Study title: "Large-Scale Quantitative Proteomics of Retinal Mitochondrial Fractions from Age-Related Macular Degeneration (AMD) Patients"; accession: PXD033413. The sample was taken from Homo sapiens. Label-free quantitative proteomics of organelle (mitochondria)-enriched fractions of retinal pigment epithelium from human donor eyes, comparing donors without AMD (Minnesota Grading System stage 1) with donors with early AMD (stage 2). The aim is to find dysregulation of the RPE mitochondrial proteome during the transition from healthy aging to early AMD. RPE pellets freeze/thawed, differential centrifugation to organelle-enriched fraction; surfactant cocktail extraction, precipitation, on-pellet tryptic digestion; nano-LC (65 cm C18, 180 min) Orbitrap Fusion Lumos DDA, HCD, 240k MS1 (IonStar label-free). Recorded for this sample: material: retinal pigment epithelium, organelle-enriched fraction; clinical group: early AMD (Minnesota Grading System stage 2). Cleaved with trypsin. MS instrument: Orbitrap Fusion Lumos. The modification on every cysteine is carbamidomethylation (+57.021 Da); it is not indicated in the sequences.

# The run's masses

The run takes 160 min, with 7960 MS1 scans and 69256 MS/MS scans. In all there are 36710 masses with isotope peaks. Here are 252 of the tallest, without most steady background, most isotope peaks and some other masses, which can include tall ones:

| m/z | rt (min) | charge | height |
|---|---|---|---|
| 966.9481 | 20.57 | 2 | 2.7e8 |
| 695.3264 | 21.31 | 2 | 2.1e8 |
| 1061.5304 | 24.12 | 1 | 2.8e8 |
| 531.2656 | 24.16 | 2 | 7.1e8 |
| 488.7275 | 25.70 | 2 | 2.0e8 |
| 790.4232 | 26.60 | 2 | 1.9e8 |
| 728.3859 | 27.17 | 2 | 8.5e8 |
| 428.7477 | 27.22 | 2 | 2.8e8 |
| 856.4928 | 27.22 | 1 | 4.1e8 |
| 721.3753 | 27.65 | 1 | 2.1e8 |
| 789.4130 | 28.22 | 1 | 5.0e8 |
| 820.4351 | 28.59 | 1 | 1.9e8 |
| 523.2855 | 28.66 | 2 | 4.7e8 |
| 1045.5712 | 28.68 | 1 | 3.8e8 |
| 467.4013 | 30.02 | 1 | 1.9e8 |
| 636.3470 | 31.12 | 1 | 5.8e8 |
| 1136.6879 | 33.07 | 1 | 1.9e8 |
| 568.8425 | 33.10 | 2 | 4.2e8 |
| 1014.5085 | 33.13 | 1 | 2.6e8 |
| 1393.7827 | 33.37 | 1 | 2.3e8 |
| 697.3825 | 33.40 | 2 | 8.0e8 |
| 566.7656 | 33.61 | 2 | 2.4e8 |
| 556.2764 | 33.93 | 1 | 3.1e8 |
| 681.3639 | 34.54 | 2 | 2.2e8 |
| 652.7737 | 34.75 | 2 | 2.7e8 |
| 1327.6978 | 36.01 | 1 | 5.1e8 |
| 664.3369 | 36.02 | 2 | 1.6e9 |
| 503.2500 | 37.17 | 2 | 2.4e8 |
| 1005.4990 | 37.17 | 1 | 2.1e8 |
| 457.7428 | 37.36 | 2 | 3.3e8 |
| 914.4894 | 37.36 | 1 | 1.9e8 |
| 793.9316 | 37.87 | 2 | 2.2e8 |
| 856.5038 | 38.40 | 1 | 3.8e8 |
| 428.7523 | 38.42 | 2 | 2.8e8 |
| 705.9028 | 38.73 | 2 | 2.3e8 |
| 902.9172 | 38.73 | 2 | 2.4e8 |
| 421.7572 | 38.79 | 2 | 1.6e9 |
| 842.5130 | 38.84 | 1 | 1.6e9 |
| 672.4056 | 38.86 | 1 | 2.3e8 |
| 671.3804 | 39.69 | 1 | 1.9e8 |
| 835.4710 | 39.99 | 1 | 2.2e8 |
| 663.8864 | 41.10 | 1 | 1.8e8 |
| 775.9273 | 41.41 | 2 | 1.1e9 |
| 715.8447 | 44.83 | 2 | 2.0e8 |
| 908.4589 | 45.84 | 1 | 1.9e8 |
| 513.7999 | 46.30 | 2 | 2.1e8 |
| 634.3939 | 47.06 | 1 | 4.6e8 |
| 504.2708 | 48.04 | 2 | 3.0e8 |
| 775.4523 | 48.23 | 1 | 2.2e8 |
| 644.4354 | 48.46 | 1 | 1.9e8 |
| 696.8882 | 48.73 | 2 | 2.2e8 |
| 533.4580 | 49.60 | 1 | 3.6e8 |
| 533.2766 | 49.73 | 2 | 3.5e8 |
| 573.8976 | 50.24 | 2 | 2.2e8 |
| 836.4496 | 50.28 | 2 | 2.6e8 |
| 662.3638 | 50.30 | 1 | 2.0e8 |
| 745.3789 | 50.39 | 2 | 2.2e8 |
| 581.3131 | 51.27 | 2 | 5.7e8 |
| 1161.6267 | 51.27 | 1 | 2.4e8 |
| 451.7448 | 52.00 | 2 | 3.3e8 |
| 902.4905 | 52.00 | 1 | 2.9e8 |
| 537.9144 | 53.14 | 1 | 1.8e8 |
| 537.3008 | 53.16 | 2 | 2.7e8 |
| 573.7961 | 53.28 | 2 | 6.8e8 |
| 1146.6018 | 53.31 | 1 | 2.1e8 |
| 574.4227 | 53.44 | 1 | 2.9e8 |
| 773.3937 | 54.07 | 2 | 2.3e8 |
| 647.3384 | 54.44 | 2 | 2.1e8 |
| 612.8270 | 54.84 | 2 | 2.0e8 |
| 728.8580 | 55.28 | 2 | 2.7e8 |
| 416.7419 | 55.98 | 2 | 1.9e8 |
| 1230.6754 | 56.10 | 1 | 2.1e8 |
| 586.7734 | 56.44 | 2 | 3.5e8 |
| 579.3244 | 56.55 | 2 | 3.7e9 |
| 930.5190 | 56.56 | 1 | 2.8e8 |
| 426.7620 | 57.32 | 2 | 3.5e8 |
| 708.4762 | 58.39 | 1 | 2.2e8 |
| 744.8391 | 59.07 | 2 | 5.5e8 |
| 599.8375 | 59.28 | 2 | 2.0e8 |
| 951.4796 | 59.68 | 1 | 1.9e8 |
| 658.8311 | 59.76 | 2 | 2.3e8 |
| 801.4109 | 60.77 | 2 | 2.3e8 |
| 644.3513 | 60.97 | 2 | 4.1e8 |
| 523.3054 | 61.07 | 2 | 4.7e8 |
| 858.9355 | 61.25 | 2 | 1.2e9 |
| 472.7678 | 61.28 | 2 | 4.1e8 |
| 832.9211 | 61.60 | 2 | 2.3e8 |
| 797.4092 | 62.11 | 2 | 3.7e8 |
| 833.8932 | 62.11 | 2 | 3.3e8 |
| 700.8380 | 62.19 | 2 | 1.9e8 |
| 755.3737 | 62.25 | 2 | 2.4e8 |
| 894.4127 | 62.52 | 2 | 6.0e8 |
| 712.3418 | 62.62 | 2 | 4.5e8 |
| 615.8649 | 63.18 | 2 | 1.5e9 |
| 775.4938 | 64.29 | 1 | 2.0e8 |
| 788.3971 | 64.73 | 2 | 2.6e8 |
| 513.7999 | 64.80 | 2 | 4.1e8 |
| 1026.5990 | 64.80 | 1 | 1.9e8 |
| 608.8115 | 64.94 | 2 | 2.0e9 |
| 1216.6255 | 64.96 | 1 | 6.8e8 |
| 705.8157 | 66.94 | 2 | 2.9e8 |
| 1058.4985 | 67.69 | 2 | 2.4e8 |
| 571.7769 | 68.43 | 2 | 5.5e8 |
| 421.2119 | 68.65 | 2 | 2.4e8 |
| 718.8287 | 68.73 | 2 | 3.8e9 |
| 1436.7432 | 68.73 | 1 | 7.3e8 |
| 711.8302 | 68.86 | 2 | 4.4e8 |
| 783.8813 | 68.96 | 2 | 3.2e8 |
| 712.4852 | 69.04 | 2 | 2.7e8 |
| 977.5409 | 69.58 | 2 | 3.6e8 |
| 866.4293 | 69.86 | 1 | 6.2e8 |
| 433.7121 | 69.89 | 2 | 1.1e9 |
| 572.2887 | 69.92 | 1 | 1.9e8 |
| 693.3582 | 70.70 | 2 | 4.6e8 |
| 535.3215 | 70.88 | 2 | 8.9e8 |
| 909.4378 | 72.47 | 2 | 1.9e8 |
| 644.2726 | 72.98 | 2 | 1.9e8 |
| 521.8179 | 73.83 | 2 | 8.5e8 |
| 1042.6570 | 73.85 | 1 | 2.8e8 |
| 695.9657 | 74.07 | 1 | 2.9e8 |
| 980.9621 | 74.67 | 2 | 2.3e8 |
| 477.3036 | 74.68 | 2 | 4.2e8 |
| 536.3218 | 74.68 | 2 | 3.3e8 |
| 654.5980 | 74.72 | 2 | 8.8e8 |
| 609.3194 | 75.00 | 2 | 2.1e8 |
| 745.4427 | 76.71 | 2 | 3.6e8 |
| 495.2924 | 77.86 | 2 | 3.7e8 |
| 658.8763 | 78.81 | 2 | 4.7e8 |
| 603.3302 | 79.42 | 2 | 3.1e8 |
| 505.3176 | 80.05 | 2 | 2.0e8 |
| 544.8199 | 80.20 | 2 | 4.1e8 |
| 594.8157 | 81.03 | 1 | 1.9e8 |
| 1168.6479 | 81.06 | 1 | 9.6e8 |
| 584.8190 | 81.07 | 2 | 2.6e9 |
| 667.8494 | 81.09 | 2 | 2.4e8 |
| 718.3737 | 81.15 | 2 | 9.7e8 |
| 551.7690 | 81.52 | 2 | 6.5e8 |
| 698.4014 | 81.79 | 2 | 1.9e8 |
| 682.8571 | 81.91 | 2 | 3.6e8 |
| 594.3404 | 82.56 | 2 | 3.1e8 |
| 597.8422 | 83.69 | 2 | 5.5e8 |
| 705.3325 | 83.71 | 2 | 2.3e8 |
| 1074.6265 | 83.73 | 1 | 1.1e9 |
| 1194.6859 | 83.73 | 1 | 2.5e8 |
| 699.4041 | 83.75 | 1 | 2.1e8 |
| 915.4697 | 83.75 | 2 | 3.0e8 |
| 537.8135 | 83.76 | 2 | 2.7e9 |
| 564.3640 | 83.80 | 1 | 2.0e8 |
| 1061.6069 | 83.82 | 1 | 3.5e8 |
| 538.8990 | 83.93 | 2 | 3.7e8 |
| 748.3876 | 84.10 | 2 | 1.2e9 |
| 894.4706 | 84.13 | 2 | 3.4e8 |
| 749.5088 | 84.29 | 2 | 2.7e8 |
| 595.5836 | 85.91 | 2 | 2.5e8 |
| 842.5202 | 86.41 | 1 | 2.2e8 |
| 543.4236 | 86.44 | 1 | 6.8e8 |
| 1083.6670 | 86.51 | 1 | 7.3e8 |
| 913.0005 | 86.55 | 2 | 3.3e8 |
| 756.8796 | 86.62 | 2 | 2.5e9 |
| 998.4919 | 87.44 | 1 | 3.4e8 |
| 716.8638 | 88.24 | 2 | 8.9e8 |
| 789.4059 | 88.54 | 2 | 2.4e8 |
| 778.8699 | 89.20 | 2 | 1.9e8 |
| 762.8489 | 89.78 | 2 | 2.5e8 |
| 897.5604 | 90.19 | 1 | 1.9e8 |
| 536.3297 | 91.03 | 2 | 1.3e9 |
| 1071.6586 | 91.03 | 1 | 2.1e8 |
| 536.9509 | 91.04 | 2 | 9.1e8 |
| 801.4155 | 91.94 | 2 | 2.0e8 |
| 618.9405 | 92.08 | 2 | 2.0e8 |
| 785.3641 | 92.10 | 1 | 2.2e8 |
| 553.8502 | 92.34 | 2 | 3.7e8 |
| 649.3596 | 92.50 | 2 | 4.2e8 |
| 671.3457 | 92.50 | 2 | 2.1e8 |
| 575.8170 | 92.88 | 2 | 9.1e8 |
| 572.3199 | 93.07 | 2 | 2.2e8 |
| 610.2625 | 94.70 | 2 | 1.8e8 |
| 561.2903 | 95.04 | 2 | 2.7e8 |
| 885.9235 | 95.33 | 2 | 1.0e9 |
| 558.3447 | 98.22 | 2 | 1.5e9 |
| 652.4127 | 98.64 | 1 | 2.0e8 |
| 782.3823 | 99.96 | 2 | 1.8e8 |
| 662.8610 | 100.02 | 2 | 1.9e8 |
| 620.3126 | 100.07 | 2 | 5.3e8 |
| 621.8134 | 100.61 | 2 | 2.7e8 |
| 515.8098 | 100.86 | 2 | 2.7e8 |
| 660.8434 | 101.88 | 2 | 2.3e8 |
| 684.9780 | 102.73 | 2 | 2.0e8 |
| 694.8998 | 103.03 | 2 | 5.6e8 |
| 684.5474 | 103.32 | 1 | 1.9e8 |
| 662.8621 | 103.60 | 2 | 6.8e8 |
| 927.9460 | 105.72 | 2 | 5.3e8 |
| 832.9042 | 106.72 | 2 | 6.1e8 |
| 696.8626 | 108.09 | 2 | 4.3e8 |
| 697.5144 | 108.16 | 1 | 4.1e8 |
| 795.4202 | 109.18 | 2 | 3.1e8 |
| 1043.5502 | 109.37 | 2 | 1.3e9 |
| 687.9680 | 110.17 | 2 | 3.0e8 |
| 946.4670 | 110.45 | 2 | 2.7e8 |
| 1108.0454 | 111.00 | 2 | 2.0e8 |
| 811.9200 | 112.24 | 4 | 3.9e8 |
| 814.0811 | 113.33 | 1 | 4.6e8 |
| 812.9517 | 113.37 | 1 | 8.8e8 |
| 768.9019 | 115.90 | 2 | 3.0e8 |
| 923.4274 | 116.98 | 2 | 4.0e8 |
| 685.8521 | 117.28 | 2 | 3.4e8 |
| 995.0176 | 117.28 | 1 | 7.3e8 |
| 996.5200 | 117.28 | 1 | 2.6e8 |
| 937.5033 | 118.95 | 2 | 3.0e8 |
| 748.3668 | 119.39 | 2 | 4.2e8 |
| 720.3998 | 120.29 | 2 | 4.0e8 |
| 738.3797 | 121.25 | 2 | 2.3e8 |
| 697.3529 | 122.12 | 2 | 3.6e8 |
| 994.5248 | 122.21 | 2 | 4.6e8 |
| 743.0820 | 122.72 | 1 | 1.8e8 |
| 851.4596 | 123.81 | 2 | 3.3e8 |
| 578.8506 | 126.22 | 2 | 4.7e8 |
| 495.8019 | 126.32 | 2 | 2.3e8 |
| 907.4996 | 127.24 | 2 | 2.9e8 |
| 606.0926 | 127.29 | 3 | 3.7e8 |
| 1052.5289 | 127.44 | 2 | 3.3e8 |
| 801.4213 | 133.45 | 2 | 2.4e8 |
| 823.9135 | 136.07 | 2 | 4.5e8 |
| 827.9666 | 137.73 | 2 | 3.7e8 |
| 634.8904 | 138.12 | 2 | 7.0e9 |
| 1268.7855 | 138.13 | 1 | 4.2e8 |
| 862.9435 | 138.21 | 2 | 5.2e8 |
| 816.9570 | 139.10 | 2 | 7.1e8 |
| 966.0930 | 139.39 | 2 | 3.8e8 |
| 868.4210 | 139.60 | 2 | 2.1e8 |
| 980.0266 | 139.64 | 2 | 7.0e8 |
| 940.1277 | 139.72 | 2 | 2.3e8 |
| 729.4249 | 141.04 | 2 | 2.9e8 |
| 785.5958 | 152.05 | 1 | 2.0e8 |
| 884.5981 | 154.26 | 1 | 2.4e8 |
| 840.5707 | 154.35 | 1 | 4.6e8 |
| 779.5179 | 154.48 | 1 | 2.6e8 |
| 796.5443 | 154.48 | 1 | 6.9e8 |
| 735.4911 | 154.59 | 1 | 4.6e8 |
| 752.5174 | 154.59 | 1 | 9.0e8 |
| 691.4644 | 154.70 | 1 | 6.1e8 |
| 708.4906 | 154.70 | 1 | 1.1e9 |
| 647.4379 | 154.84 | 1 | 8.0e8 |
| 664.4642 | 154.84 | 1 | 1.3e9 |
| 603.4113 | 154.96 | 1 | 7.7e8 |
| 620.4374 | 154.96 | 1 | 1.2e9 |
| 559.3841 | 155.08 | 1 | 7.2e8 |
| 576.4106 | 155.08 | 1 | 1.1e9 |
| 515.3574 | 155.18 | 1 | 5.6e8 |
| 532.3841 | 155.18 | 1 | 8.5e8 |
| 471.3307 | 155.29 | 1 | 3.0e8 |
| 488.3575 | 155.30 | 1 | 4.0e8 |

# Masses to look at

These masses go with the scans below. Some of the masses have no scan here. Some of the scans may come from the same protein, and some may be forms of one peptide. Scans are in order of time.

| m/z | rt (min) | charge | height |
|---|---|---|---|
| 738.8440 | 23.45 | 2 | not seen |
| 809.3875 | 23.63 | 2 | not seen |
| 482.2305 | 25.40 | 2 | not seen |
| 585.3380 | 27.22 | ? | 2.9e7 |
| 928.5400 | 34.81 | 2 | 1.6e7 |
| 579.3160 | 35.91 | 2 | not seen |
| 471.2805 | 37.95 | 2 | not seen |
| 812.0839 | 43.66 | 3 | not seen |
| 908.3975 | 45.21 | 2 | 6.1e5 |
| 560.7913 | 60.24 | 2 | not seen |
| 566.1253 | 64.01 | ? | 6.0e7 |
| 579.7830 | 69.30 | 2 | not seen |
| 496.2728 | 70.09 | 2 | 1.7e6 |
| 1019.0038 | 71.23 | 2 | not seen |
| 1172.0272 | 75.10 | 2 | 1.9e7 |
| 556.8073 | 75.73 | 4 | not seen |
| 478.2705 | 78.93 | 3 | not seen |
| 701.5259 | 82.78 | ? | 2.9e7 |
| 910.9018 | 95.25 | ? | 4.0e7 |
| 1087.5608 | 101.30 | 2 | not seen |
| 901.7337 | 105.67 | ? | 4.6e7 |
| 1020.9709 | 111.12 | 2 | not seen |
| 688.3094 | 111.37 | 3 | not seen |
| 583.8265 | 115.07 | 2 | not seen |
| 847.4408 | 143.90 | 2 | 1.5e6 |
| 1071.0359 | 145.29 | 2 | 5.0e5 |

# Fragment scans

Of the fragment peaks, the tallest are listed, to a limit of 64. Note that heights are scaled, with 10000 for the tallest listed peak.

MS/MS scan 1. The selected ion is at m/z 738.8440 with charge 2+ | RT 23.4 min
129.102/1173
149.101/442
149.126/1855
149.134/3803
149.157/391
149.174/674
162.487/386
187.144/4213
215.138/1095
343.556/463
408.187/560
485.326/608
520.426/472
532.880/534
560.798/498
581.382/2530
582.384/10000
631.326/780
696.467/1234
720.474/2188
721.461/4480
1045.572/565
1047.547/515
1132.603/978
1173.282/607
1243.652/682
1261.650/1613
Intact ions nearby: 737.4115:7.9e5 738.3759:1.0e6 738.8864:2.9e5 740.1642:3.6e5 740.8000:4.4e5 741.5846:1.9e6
Candidate sequences: unknown

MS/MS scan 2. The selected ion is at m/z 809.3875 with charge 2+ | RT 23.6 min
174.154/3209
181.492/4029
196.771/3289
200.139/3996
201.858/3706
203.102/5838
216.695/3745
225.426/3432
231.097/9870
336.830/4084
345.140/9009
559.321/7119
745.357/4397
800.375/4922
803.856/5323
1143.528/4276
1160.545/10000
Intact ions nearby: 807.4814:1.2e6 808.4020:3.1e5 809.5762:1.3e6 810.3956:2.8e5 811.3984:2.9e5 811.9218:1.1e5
Candidate sequences:
  TENLNDDEKLNNAK 90%
Fragment ions: y2-H2O 200.14, a2 203.10, b2 231.10, b3 345.14, y5 559.32, p-H2O^2 800.38, y10-NH3 1143.53, y10 1160.55

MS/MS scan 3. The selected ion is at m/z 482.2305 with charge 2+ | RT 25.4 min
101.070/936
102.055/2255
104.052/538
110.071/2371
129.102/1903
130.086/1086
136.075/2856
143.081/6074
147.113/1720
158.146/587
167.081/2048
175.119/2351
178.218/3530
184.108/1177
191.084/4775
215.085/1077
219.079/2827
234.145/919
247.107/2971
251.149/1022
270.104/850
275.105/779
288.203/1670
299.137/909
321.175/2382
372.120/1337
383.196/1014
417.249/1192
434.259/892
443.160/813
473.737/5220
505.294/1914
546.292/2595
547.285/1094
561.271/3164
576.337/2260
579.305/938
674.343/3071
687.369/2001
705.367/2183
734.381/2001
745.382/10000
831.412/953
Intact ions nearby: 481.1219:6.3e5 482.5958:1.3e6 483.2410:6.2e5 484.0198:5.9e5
Candidate sequences:
  SMAQEEIR 99%
Fragment ions: imm Q 101.07, imm E 102.06, imm M 104.05, y1 175.12, a2 191.08, b2 219.08, y2 288.20, y3 417.25, y4 546.29, y5 674.34, y6 745.38

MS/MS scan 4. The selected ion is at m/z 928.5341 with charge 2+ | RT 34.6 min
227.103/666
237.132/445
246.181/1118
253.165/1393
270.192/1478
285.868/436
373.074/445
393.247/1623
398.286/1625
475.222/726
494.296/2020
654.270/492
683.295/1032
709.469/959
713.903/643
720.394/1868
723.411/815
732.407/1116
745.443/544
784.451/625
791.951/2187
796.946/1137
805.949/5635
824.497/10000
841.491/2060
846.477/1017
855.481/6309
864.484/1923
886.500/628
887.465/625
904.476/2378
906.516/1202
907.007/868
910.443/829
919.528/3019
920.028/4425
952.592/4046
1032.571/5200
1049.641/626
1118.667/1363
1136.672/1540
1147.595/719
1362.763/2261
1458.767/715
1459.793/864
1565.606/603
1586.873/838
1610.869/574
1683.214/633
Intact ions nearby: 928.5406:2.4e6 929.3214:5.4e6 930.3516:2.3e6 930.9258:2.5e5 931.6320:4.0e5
Candidate sequences:
  IRKPTLDKPSPETFVK 99%
Fragment ions: int PE 227.10, y2 246.18, b2-NH3 253.17, b2 270.19, y3 393.25, b3 398.29, y4 494.30, b6 709.47, y6 720.39, b13-H2O^2 723.41, b13^2 732.41, b14-H2O^2 796.95, b14^2 805.95, b7 824.50, b15-H2O^2 846.48, b15^2 855.48, y8 904.48, p-H2O^2 919.53, p-NH3^2 920.03, b8 952.59, y9 1032.57, b9 1049.64, b10-H2O 1118.67, b10 1136.67, y10 1147.60, b12 1362.76, y13 1458.77, y14 1586.87, b14 1610.87

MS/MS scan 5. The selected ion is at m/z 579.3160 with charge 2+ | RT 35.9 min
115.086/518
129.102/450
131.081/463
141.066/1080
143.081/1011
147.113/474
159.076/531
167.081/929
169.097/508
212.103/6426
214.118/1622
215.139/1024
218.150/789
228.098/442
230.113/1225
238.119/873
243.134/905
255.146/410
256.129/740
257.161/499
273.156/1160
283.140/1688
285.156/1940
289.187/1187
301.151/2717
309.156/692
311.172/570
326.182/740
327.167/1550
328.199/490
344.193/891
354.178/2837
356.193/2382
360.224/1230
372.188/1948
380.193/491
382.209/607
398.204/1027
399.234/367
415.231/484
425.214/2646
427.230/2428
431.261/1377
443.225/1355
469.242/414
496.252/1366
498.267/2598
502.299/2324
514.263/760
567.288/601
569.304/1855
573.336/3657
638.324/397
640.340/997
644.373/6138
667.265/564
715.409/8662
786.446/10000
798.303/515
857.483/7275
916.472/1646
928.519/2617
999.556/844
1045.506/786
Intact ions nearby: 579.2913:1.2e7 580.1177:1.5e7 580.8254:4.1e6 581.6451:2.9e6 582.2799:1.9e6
Candidate sequences:
  AQTAPTKTSPR 90%
Fragment ions: y2-NH3 255.15, a3 273.16, b3-H2O 283.14, b3 301.15, a4 344.19, b4-H2O 354.18, b4 372.19, int QTAP 398.20, y4-NH3 443.23, b5 469.24, y7 786.45, y8 857.48

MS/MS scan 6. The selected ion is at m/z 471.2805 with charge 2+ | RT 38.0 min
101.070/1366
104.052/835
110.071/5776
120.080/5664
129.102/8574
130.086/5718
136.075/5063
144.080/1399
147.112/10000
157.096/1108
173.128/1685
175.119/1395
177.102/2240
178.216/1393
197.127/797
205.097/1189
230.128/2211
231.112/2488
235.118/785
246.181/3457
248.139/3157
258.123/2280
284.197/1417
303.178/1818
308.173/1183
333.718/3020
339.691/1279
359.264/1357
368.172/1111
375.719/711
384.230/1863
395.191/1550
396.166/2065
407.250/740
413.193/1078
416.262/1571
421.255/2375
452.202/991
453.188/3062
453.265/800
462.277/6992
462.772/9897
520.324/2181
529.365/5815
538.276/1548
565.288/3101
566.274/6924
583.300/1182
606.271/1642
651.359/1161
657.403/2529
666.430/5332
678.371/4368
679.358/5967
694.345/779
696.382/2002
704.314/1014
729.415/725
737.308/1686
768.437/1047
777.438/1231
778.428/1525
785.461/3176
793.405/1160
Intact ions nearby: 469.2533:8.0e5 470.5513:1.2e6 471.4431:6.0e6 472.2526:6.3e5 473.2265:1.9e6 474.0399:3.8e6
Candidate sequences:
  QFHGLLVK 99%
Fragment ions: a1 101.07, imm H 110.07, imm F 120.08, y1-H2O 129.10, y1-NH3 130.09, y1 147.11, y2 246.18, a2 248.14, b2-H2O 258.12, int GLL 284.20, int HGL 308.17, y6^2 333.72, b6-H2O^2 339.69, y3 359.26, b3-NH3 396.17, y7^2 407.25, b3 413.19, int HGLL 421.26, b4-H2O 452.20, b4-NH3 453.19, p-H2O^2 462.28, p-NH3^2 462.77, y5 529.37, b5-H2O 565.29, b5-NH3 566.27, b5 583.30, y6 666.43, b6-H2O 678.37, b6-NH3 679.36, b6 696.38, b7-H2O 777.44, b7-NH3 778.43

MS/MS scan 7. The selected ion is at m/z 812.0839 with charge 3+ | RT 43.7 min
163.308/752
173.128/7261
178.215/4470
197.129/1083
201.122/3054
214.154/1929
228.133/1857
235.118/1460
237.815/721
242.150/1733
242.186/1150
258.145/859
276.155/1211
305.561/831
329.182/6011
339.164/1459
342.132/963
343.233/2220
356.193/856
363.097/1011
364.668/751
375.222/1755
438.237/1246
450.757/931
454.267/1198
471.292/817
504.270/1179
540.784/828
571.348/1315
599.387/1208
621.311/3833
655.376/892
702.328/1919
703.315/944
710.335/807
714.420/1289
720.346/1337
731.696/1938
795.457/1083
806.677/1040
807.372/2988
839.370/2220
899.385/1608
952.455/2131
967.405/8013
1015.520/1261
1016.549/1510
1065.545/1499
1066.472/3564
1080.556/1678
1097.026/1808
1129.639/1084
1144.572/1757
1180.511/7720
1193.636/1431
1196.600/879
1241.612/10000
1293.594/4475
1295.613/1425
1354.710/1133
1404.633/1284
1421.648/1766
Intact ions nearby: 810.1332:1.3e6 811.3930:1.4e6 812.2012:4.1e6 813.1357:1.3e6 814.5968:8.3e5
Candidate sequences:
  IKPHLM[Oxidation]SQELPEDWDKQPVK 99%
Fragment ions: b2 242.19, int PED 342.13, y3 343.23, y7^2 450.76, y4-NH3 454.27, y4 471.29, b9^2 540.78, y5 599.39, y10^2 621.31, y6 714.42, y18^3 731.70, y8 1015.52, b9-CH4SO 1016.55, b9 1080.56, y18^2 1097.03, b10-CH4SO 1129.64, y9 1144.57, b10 1193.64, y10 1241.61, y11 1354.71
Apparently also in the isolation window: TVQLNVCSSEEVEK, 2+, precursor 811.39. Ions: b2 201.12, y2 276.16, b3 329.18, y3 375.22, b6 655.38, y6 720.35, y7 807.37, y8 967.41, y9 1066.47, y10 1180.51, y11 1293.59

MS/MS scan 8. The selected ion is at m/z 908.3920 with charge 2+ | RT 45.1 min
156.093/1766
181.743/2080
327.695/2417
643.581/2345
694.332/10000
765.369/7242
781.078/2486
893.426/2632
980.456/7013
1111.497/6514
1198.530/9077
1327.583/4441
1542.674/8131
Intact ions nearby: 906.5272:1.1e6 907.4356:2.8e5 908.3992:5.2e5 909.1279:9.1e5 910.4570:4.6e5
Candidate sequences:
  LCGGTESMSQAPYCVR 99%
Fragment ions: y5 694.33, y6 765.37, y7 893.43, y8 980.46, y9 1111.50, y10 1198.53, y11 1327.58, y14 1542.67

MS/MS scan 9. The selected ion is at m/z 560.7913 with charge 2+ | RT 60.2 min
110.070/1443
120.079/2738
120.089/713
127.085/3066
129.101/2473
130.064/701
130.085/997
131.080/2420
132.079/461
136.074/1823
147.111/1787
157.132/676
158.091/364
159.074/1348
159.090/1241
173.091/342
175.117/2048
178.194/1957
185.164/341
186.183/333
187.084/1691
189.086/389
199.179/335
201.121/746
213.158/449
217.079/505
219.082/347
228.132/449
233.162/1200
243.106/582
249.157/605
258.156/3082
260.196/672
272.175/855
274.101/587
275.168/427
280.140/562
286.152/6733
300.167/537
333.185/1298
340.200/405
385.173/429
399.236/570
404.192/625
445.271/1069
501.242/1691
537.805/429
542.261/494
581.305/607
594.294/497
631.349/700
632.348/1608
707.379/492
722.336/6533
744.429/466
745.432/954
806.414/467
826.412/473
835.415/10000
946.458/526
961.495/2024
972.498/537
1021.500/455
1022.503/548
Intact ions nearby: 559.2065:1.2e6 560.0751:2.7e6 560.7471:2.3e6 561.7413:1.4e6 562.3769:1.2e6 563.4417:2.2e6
Candidate sequences:
  VWIYPEGTR 99%
Fragment ions: imm Y 136.07, y1-NH3 158.09, imm W 159.09, y1 175.12, a2 258.16, int WI-CO 272.18, y5^2 280.14, b2 286.15, int WI 300.17, y3 333.19, b3 399.24, y5-NH3 542.26, y6 722.34, y7 835.42, b8 946.46, y8 1021.50, y8 isotope 1022.50
Apparently also in the isolation window: SADTLWGIQK, 2+, precursor 559.79. Ions: y1 147.11, b2 159.07, b3 274.10, y2 275.17, y4 445.27, y5 631.35, y6 744.43

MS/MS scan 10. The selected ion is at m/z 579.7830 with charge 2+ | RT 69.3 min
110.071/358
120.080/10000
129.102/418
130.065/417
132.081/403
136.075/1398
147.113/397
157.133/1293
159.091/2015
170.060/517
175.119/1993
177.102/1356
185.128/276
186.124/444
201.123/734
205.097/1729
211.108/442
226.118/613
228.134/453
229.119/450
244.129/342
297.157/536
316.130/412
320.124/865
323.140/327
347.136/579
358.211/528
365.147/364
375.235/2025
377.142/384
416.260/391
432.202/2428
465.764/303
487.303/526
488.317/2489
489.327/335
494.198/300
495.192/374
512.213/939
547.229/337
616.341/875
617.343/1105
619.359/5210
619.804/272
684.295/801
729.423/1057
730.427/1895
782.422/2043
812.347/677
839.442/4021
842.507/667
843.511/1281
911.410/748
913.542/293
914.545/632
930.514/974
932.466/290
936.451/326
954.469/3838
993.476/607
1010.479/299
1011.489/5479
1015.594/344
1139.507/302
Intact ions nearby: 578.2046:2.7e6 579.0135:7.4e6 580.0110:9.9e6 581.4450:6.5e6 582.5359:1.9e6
Candidate sequences:
  FGDGYMITVR 99%
Fragment ions: imm F 120.08, imm Y 136.08, y1 175.12, a2 177.10, int TV 201.12, b2 205.10, b3 320.12, y3-NH3 358.21, y3 375.24, b4 377.14, y4 488.32, y5 619.36, y6 782.42, y7 839.44, y8-H2O 936.45, y8 954.47, y9-H2O 993.48, y9 1011.49

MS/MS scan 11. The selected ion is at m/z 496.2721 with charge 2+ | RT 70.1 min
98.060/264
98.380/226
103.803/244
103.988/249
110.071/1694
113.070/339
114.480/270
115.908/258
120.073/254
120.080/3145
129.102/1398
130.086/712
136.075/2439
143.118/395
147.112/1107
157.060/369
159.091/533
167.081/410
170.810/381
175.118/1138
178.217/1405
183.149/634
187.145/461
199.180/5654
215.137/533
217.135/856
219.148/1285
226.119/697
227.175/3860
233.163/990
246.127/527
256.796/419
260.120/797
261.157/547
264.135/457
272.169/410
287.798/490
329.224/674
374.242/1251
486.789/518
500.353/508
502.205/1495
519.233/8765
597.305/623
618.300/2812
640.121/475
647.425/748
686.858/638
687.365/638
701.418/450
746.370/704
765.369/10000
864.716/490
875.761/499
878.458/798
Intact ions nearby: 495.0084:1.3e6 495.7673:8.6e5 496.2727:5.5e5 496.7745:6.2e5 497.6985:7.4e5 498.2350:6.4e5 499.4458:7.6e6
Candidate sequences:
  LLFVPCSR 99%
Fragment ions: imm F 120.08, y1 175.12, a2 199.18, b2 227.18, int LF-CO 233.16, y4^2 260.12, int LF 261.16, b3 374.24, y4-NH3 502.21, y4 519.23, y5 618.30, y6 765.37, y7 878.46

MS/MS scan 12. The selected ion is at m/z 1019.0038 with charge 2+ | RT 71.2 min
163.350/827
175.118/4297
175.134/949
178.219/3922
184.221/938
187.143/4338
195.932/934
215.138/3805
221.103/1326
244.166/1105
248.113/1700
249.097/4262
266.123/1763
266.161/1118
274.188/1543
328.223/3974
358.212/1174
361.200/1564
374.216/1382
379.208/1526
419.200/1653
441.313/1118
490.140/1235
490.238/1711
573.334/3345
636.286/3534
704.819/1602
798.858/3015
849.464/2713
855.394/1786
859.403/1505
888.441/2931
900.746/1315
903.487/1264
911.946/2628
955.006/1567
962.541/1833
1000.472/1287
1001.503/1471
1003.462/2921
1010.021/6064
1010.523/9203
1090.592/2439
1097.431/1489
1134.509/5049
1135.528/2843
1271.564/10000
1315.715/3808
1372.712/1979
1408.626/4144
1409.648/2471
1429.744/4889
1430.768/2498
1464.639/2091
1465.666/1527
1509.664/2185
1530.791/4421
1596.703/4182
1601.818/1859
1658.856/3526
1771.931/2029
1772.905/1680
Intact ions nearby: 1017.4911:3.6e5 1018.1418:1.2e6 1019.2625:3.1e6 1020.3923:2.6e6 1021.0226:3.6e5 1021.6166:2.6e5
Candidate sequences:
  TILLSTHHMDEADLLGDR 99%
Fragment ions: y1 175.12, a2 187.14, b2 215.14, b3 328.22, b4 441.31, y5 573.33, y11^2 636.29, y12^2 704.82, y14^2 798.86, y15^2 855.39, y8 888.44, y16^2 911.95, y9 1003.46, y10 1134.51, y11 1271.56, y12 1408.63, y13 1509.66, y14 1596.70
Apparently also in the isolation window: QHLGATGGPGAQLGASFLQAR, 2+, precursor 1019.03. Ions: b2 266.12, y3 374.22, b3 379.21, y9 962.54, y10 1090.59, y13 1315.72, y15 1429.74, y16 1530.79, y18 1658.86, y19 1771.93

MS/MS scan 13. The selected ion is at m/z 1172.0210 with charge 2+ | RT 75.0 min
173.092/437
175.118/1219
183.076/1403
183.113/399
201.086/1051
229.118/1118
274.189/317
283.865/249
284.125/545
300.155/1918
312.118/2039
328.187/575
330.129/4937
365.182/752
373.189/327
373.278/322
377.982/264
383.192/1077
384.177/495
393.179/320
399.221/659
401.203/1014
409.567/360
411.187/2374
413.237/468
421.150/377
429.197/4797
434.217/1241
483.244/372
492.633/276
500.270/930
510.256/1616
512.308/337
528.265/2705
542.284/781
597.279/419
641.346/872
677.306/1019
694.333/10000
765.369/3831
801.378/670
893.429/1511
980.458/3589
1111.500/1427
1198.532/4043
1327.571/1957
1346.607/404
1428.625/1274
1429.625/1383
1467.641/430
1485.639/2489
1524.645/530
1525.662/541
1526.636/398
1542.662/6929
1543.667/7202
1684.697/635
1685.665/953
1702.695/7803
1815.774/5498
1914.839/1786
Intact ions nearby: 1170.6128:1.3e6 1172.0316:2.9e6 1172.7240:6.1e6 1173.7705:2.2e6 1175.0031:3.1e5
Relative to scan 8, this peptide measures about 527.26 Da heavier. Shared peaks include that scan's y5, y6, y7, y8, y9, y10, y11 and y14.
Candidate sequences:
  EAEVVLCGGTESMSQAPYCVR 99%
Fragment ions: a2 173.09, y1 175.12, b2-H2O 183.08, b2 201.09, int EV 229.12, y2 274.19, int AEV 300.16, b3-H2O 312.12, int EVV 328.19, b3 330.13, int VLC 373.19, int AEVV 399.22, a4 401.20, b4-H2O 411.19, int PYC 421.15, b4 429.20, y3 434.22, a5 500.27, b5-H2O 510.26, b5 528.27, y4 597.28, b6 641.35, y5-NH3 677.31, y5 694.33, y6 765.37, b7 801.38, y7 893.43, y8 980.46, y9 1111.50, y10 1198.53, y11 1327.57, y12 1428.63, y12 isotope 1429.63, y13-H2O 1467.64, y13 1485.64, y14-H2O 1524.65, y14 1542.66, y14 isotope 1543.67, y15-H2O 1684.70, y15-NH3 1685.67, y15 1702.70, y16 1815.77, y17 1914.84

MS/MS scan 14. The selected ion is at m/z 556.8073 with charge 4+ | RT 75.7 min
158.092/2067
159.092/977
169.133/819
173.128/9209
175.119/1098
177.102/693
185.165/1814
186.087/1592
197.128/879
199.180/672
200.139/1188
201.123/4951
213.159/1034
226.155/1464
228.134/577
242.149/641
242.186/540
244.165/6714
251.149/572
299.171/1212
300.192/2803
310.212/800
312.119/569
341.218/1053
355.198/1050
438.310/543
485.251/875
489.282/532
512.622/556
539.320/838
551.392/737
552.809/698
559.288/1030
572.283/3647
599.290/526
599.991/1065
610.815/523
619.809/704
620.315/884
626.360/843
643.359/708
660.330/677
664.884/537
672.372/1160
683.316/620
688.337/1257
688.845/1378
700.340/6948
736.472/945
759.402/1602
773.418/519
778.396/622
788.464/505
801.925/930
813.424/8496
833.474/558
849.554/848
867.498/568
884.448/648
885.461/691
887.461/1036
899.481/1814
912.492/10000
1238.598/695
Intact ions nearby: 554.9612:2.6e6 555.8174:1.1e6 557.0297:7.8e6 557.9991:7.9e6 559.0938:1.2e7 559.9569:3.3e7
Candidate sequences:
  NAIKPVLIHLDNHSLWEPK 99%
Fragment ions: a2 158.09, imm W 159.09, b2 186.09, y2-H2O 226.16, y2 244.17, b3 299.17, int PVL 310.21, y3-H2O 355.20, int IKPV 438.31, b13^3 489.28, y4 559.29, y15^3 599.99, y10-H2O^2 610.82, y10^2 619.81, y10^2 isotope 620.32, b12^2 664.88, y5 672.37, y11^2 688.34, y11^2 isotope 688.85, b7 736.47, y6 759.40, b15^2 833.47, b8 849.55, y15^2 899.48, y10 1238.60

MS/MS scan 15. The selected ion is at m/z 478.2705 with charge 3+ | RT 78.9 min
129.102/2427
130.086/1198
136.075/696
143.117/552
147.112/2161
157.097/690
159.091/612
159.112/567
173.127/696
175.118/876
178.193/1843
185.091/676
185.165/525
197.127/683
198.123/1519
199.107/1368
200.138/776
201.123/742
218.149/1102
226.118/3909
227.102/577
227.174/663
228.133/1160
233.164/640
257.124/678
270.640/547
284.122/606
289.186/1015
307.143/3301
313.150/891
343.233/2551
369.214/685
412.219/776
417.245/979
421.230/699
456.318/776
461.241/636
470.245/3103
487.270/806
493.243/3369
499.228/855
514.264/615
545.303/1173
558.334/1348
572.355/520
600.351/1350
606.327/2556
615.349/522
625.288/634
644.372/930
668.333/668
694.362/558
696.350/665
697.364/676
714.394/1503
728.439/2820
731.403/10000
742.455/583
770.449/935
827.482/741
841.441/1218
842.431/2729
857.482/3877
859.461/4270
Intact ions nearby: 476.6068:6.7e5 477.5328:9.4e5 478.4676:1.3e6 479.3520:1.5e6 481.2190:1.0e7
Candidate sequences:
  KMININILSVCK 99%
Fragment ions: y1-H2O 129.10, y1-NH3 130.09, y1 147.11, y2 307.14, b4-NH3 470.25, b4 487.27, y4 493.24, a5 572.36, b5 600.35, y5 606.33, b6-NH3 697.36, b6 714.39, b7 827.48

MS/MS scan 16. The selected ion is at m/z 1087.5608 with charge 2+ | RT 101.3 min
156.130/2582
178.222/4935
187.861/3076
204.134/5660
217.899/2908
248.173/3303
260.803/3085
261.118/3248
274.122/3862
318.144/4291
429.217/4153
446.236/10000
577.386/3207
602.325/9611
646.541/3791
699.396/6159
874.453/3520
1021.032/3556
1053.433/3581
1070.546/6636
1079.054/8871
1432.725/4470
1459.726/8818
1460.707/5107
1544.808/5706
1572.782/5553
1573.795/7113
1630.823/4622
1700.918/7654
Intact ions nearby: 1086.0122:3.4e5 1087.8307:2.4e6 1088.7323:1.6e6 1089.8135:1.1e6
Candidate sequences:
  LCLGVRPGECFGLLGVNGAGK 90%
Fragment ions: y2 204.13, b2 274.12, y5 446.24, y7 602.33, b6 699.40, p-NH3^2 1079.05, b13 1459.73

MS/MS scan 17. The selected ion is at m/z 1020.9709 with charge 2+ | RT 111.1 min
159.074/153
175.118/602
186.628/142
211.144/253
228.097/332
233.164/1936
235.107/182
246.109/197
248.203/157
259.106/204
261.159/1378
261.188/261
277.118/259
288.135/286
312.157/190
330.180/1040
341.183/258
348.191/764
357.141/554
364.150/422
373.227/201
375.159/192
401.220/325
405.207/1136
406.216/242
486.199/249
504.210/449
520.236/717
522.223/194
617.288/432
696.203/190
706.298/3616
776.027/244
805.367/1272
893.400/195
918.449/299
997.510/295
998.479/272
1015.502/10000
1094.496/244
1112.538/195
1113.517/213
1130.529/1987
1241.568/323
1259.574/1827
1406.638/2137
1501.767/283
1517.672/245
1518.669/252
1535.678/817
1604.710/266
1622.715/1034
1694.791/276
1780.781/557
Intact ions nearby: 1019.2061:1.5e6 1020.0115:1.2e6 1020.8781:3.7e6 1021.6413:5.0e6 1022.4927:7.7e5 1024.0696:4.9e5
Candidate sequences:
  LFSASEFEDPLVGEDTER 99%
Fragment ions: y1 175.12, int PL 211.14, int SAS-H2O 228.10, a2 233.16, int FS 235.11, int SAS 246.11, int EF-H2O 259.11, b2 261.16, int EF 277.12, b3-H2O 330.18, b3 348.19, int SEF 364.15, b4-H2O 401.22, y3 405.21, y4 520.24, b6-H2O 617.29, y6 706.30, y7 805.37, b8-H2O 893.40, y8 918.45, y9-NH3 998.48, y9 1015.50, y10 1130.53, y11-H2O 1241.57, y11 1259.57, y12 1406.64, y13-H2O 1517.67, y13-H2O isotope 1518.67, y13 1535.68, y14-H2O 1604.71, y14 1622.72, y16 1780.78

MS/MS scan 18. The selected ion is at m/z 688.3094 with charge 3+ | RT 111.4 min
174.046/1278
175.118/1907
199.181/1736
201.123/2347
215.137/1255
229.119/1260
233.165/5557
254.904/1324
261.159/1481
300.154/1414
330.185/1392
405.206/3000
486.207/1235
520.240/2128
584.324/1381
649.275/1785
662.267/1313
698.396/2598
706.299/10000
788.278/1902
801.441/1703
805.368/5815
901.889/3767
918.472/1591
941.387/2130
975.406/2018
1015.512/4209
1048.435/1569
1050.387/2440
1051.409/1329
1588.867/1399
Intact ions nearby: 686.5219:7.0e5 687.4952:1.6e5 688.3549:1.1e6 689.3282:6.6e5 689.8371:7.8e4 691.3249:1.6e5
Against scan 17, this peptide measures about 21.98 Da heavier. The peaks in common include scan 17's b2, y1, y3, y4, y6, y7 and y9.
Candidate sequences:
  LFSASEFEDPLVGEDTER and a sodium ion in place of a proton (+21.982 Da), position not fixed by the fragments 90%
Fragment ions: y1 175.12, a2 233.17, b2 261.16, b3-H2O 330.19, y3 405.21, y4 520.24, y5 649.28, y6 706.30, y7 805.37, y16^2 901.89, y17^2 975.41, y9 1015.51, b9 1048.44

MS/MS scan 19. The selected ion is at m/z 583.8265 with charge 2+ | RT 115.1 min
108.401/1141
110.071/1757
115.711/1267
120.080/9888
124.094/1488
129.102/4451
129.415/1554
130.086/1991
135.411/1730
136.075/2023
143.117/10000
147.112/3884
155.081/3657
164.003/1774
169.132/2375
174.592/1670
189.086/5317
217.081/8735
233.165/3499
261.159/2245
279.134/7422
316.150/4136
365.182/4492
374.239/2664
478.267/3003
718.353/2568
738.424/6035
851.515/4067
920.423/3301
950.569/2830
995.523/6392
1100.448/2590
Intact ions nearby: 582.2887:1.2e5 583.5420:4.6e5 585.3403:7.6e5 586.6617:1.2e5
Candidate sequences:
  SEVILFIMSK 99%
Fragment ions: imm F 120.08, y1-H2O 129.10, y1-NH3 130.09, y1 147.11, a2 189.09, b2 217.08, int LF-CO 233.17, int LF 261.16, b3 316.15, y3 365.18, y4 478.27, y6 738.42, y7 851.52, y8 950.57

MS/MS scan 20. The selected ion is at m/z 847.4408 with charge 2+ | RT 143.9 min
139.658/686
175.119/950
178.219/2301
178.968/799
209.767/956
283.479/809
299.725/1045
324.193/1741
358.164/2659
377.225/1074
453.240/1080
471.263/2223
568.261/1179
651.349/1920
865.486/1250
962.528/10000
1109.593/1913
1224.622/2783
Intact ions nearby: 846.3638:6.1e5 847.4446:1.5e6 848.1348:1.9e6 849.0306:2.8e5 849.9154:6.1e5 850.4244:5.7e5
Candidate sequences:
  QVLEDFPTISLEFR 90%
Fragment ions: y1 175.12, b3-NH3 324.19, b4-NH3 453.24, b5-NH3 568.26, y5 651.35, y7 865.49, y8 962.53, y9 1109.59, y10 1224.62

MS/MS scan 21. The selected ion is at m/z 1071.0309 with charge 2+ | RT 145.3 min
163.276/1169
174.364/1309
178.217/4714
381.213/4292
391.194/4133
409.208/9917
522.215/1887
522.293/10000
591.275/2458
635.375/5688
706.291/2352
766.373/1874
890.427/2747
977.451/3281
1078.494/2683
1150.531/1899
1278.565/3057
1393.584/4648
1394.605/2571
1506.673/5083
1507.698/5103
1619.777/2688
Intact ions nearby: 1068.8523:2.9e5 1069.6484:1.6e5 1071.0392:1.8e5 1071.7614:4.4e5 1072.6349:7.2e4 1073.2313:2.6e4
Candidate sequences:
  [Gln->pyro-Glu]-QPTVLILDEATSALDAESER 99%
Fragment ions: a4 381.21, y3 391.19, b4 409.21, b5 522.29, y5 591.28, b6 635.38, y6 706.29, y8 890.43, y9 977.45, y10 1078.49, y12 1278.57, y13 1393.58, y14 1506.67, y15 1619.78

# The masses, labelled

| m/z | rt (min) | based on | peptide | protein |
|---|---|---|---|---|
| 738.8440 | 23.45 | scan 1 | unassigned | - |
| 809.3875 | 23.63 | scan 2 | TENLNDDEKLNNAK | LCP1 |
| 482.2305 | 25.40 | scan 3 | SMAQEEIR | ABCA2 |
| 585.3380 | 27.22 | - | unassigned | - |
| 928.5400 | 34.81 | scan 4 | IRKPTLDKPSPETFVK | HSD17B12 |
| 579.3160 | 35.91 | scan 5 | AQTAPTKTSPR | TRIP12 |
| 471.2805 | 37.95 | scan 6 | QFHGLLVK | ABCA2 |
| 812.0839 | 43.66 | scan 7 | IKPHLM[Oxidation]SQELPEDWDKQPVK | P4HB |
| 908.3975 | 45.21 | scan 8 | LCGGTESMSQAPYCVR | ACAA2 |
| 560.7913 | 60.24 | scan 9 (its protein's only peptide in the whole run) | VWIYPEGTR | AGPAT2 (rests on one peptide) |
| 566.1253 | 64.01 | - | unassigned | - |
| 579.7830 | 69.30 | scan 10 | FGDGYMITVR | ABCA2 |
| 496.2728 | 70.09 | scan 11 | LLFVPCSR | GALNT7 |
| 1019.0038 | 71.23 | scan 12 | TILLSTHHMDEADLLGDR | ABCA2 |
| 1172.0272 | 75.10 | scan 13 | EAEVVLCGGTESMSQAPYCVR | ACAA2 |
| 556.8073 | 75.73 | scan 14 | NAIKPVLIHLDNHSLWEPK | EFR3B |
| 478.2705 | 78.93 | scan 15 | KMININILSVCK | HSD17B12 |
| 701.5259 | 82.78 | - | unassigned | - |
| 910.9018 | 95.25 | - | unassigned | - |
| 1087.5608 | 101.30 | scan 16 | LCLGVRPGECFGLLGVNGAGK | ABCA2 |
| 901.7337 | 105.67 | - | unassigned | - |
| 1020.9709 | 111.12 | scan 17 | LFSASEFEDPLVGEDTER | FDFT1 |
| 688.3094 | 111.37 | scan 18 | LFSASEFEDPLVGEDTER + a sodium ion in place of a proton (+21.982 Da) (site open) | FDFT1 |
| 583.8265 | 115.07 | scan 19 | SEVILFIMSK | EFR3B |
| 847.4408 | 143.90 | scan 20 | QVLEDFPTISLEFR | FDFT1 |
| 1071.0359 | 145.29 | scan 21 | [Gln->pyro-Glu]-QPTVLILDEATSALDAESER | ABCB8 |

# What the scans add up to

- Scans 3, 6, 10, 12 and 16: 5 peptides of ATP-binding cassette sub-family A member 2 (ABCA2, Q9BZC7). These scans cover residues 1093-1100, 1173-1190, 1438-1445, 2073-2093 and 2276-2285 of its 2435 residues.
- Scans 4 and 15: 2 peptides of Very-long-chain 3-oxoacyl-CoA reductase (HSD17B12, Q53GQ0). These scans cover residues 156-167 and 242-257 of its 312 residues.
- Scans 8 and 13: 2 peptides of 3-ketoacyl-CoA thiolase, mitochondrial (ACAA2, P42765). These scans cover residues 110-130 of its 397 residues.
- Scans 14 and 19: 2 peptides of Protein EFR3 homolog B (EFR3B, Q9Y2G0). These scans cover residues 250-268 and 395-404 of its 817 residues.
- Scans 17, 18 and 20: 2 peptides of Squalene synthase (FDFT1, P37268). These scans cover residues 120-133 and 186-203 of its 417 residues.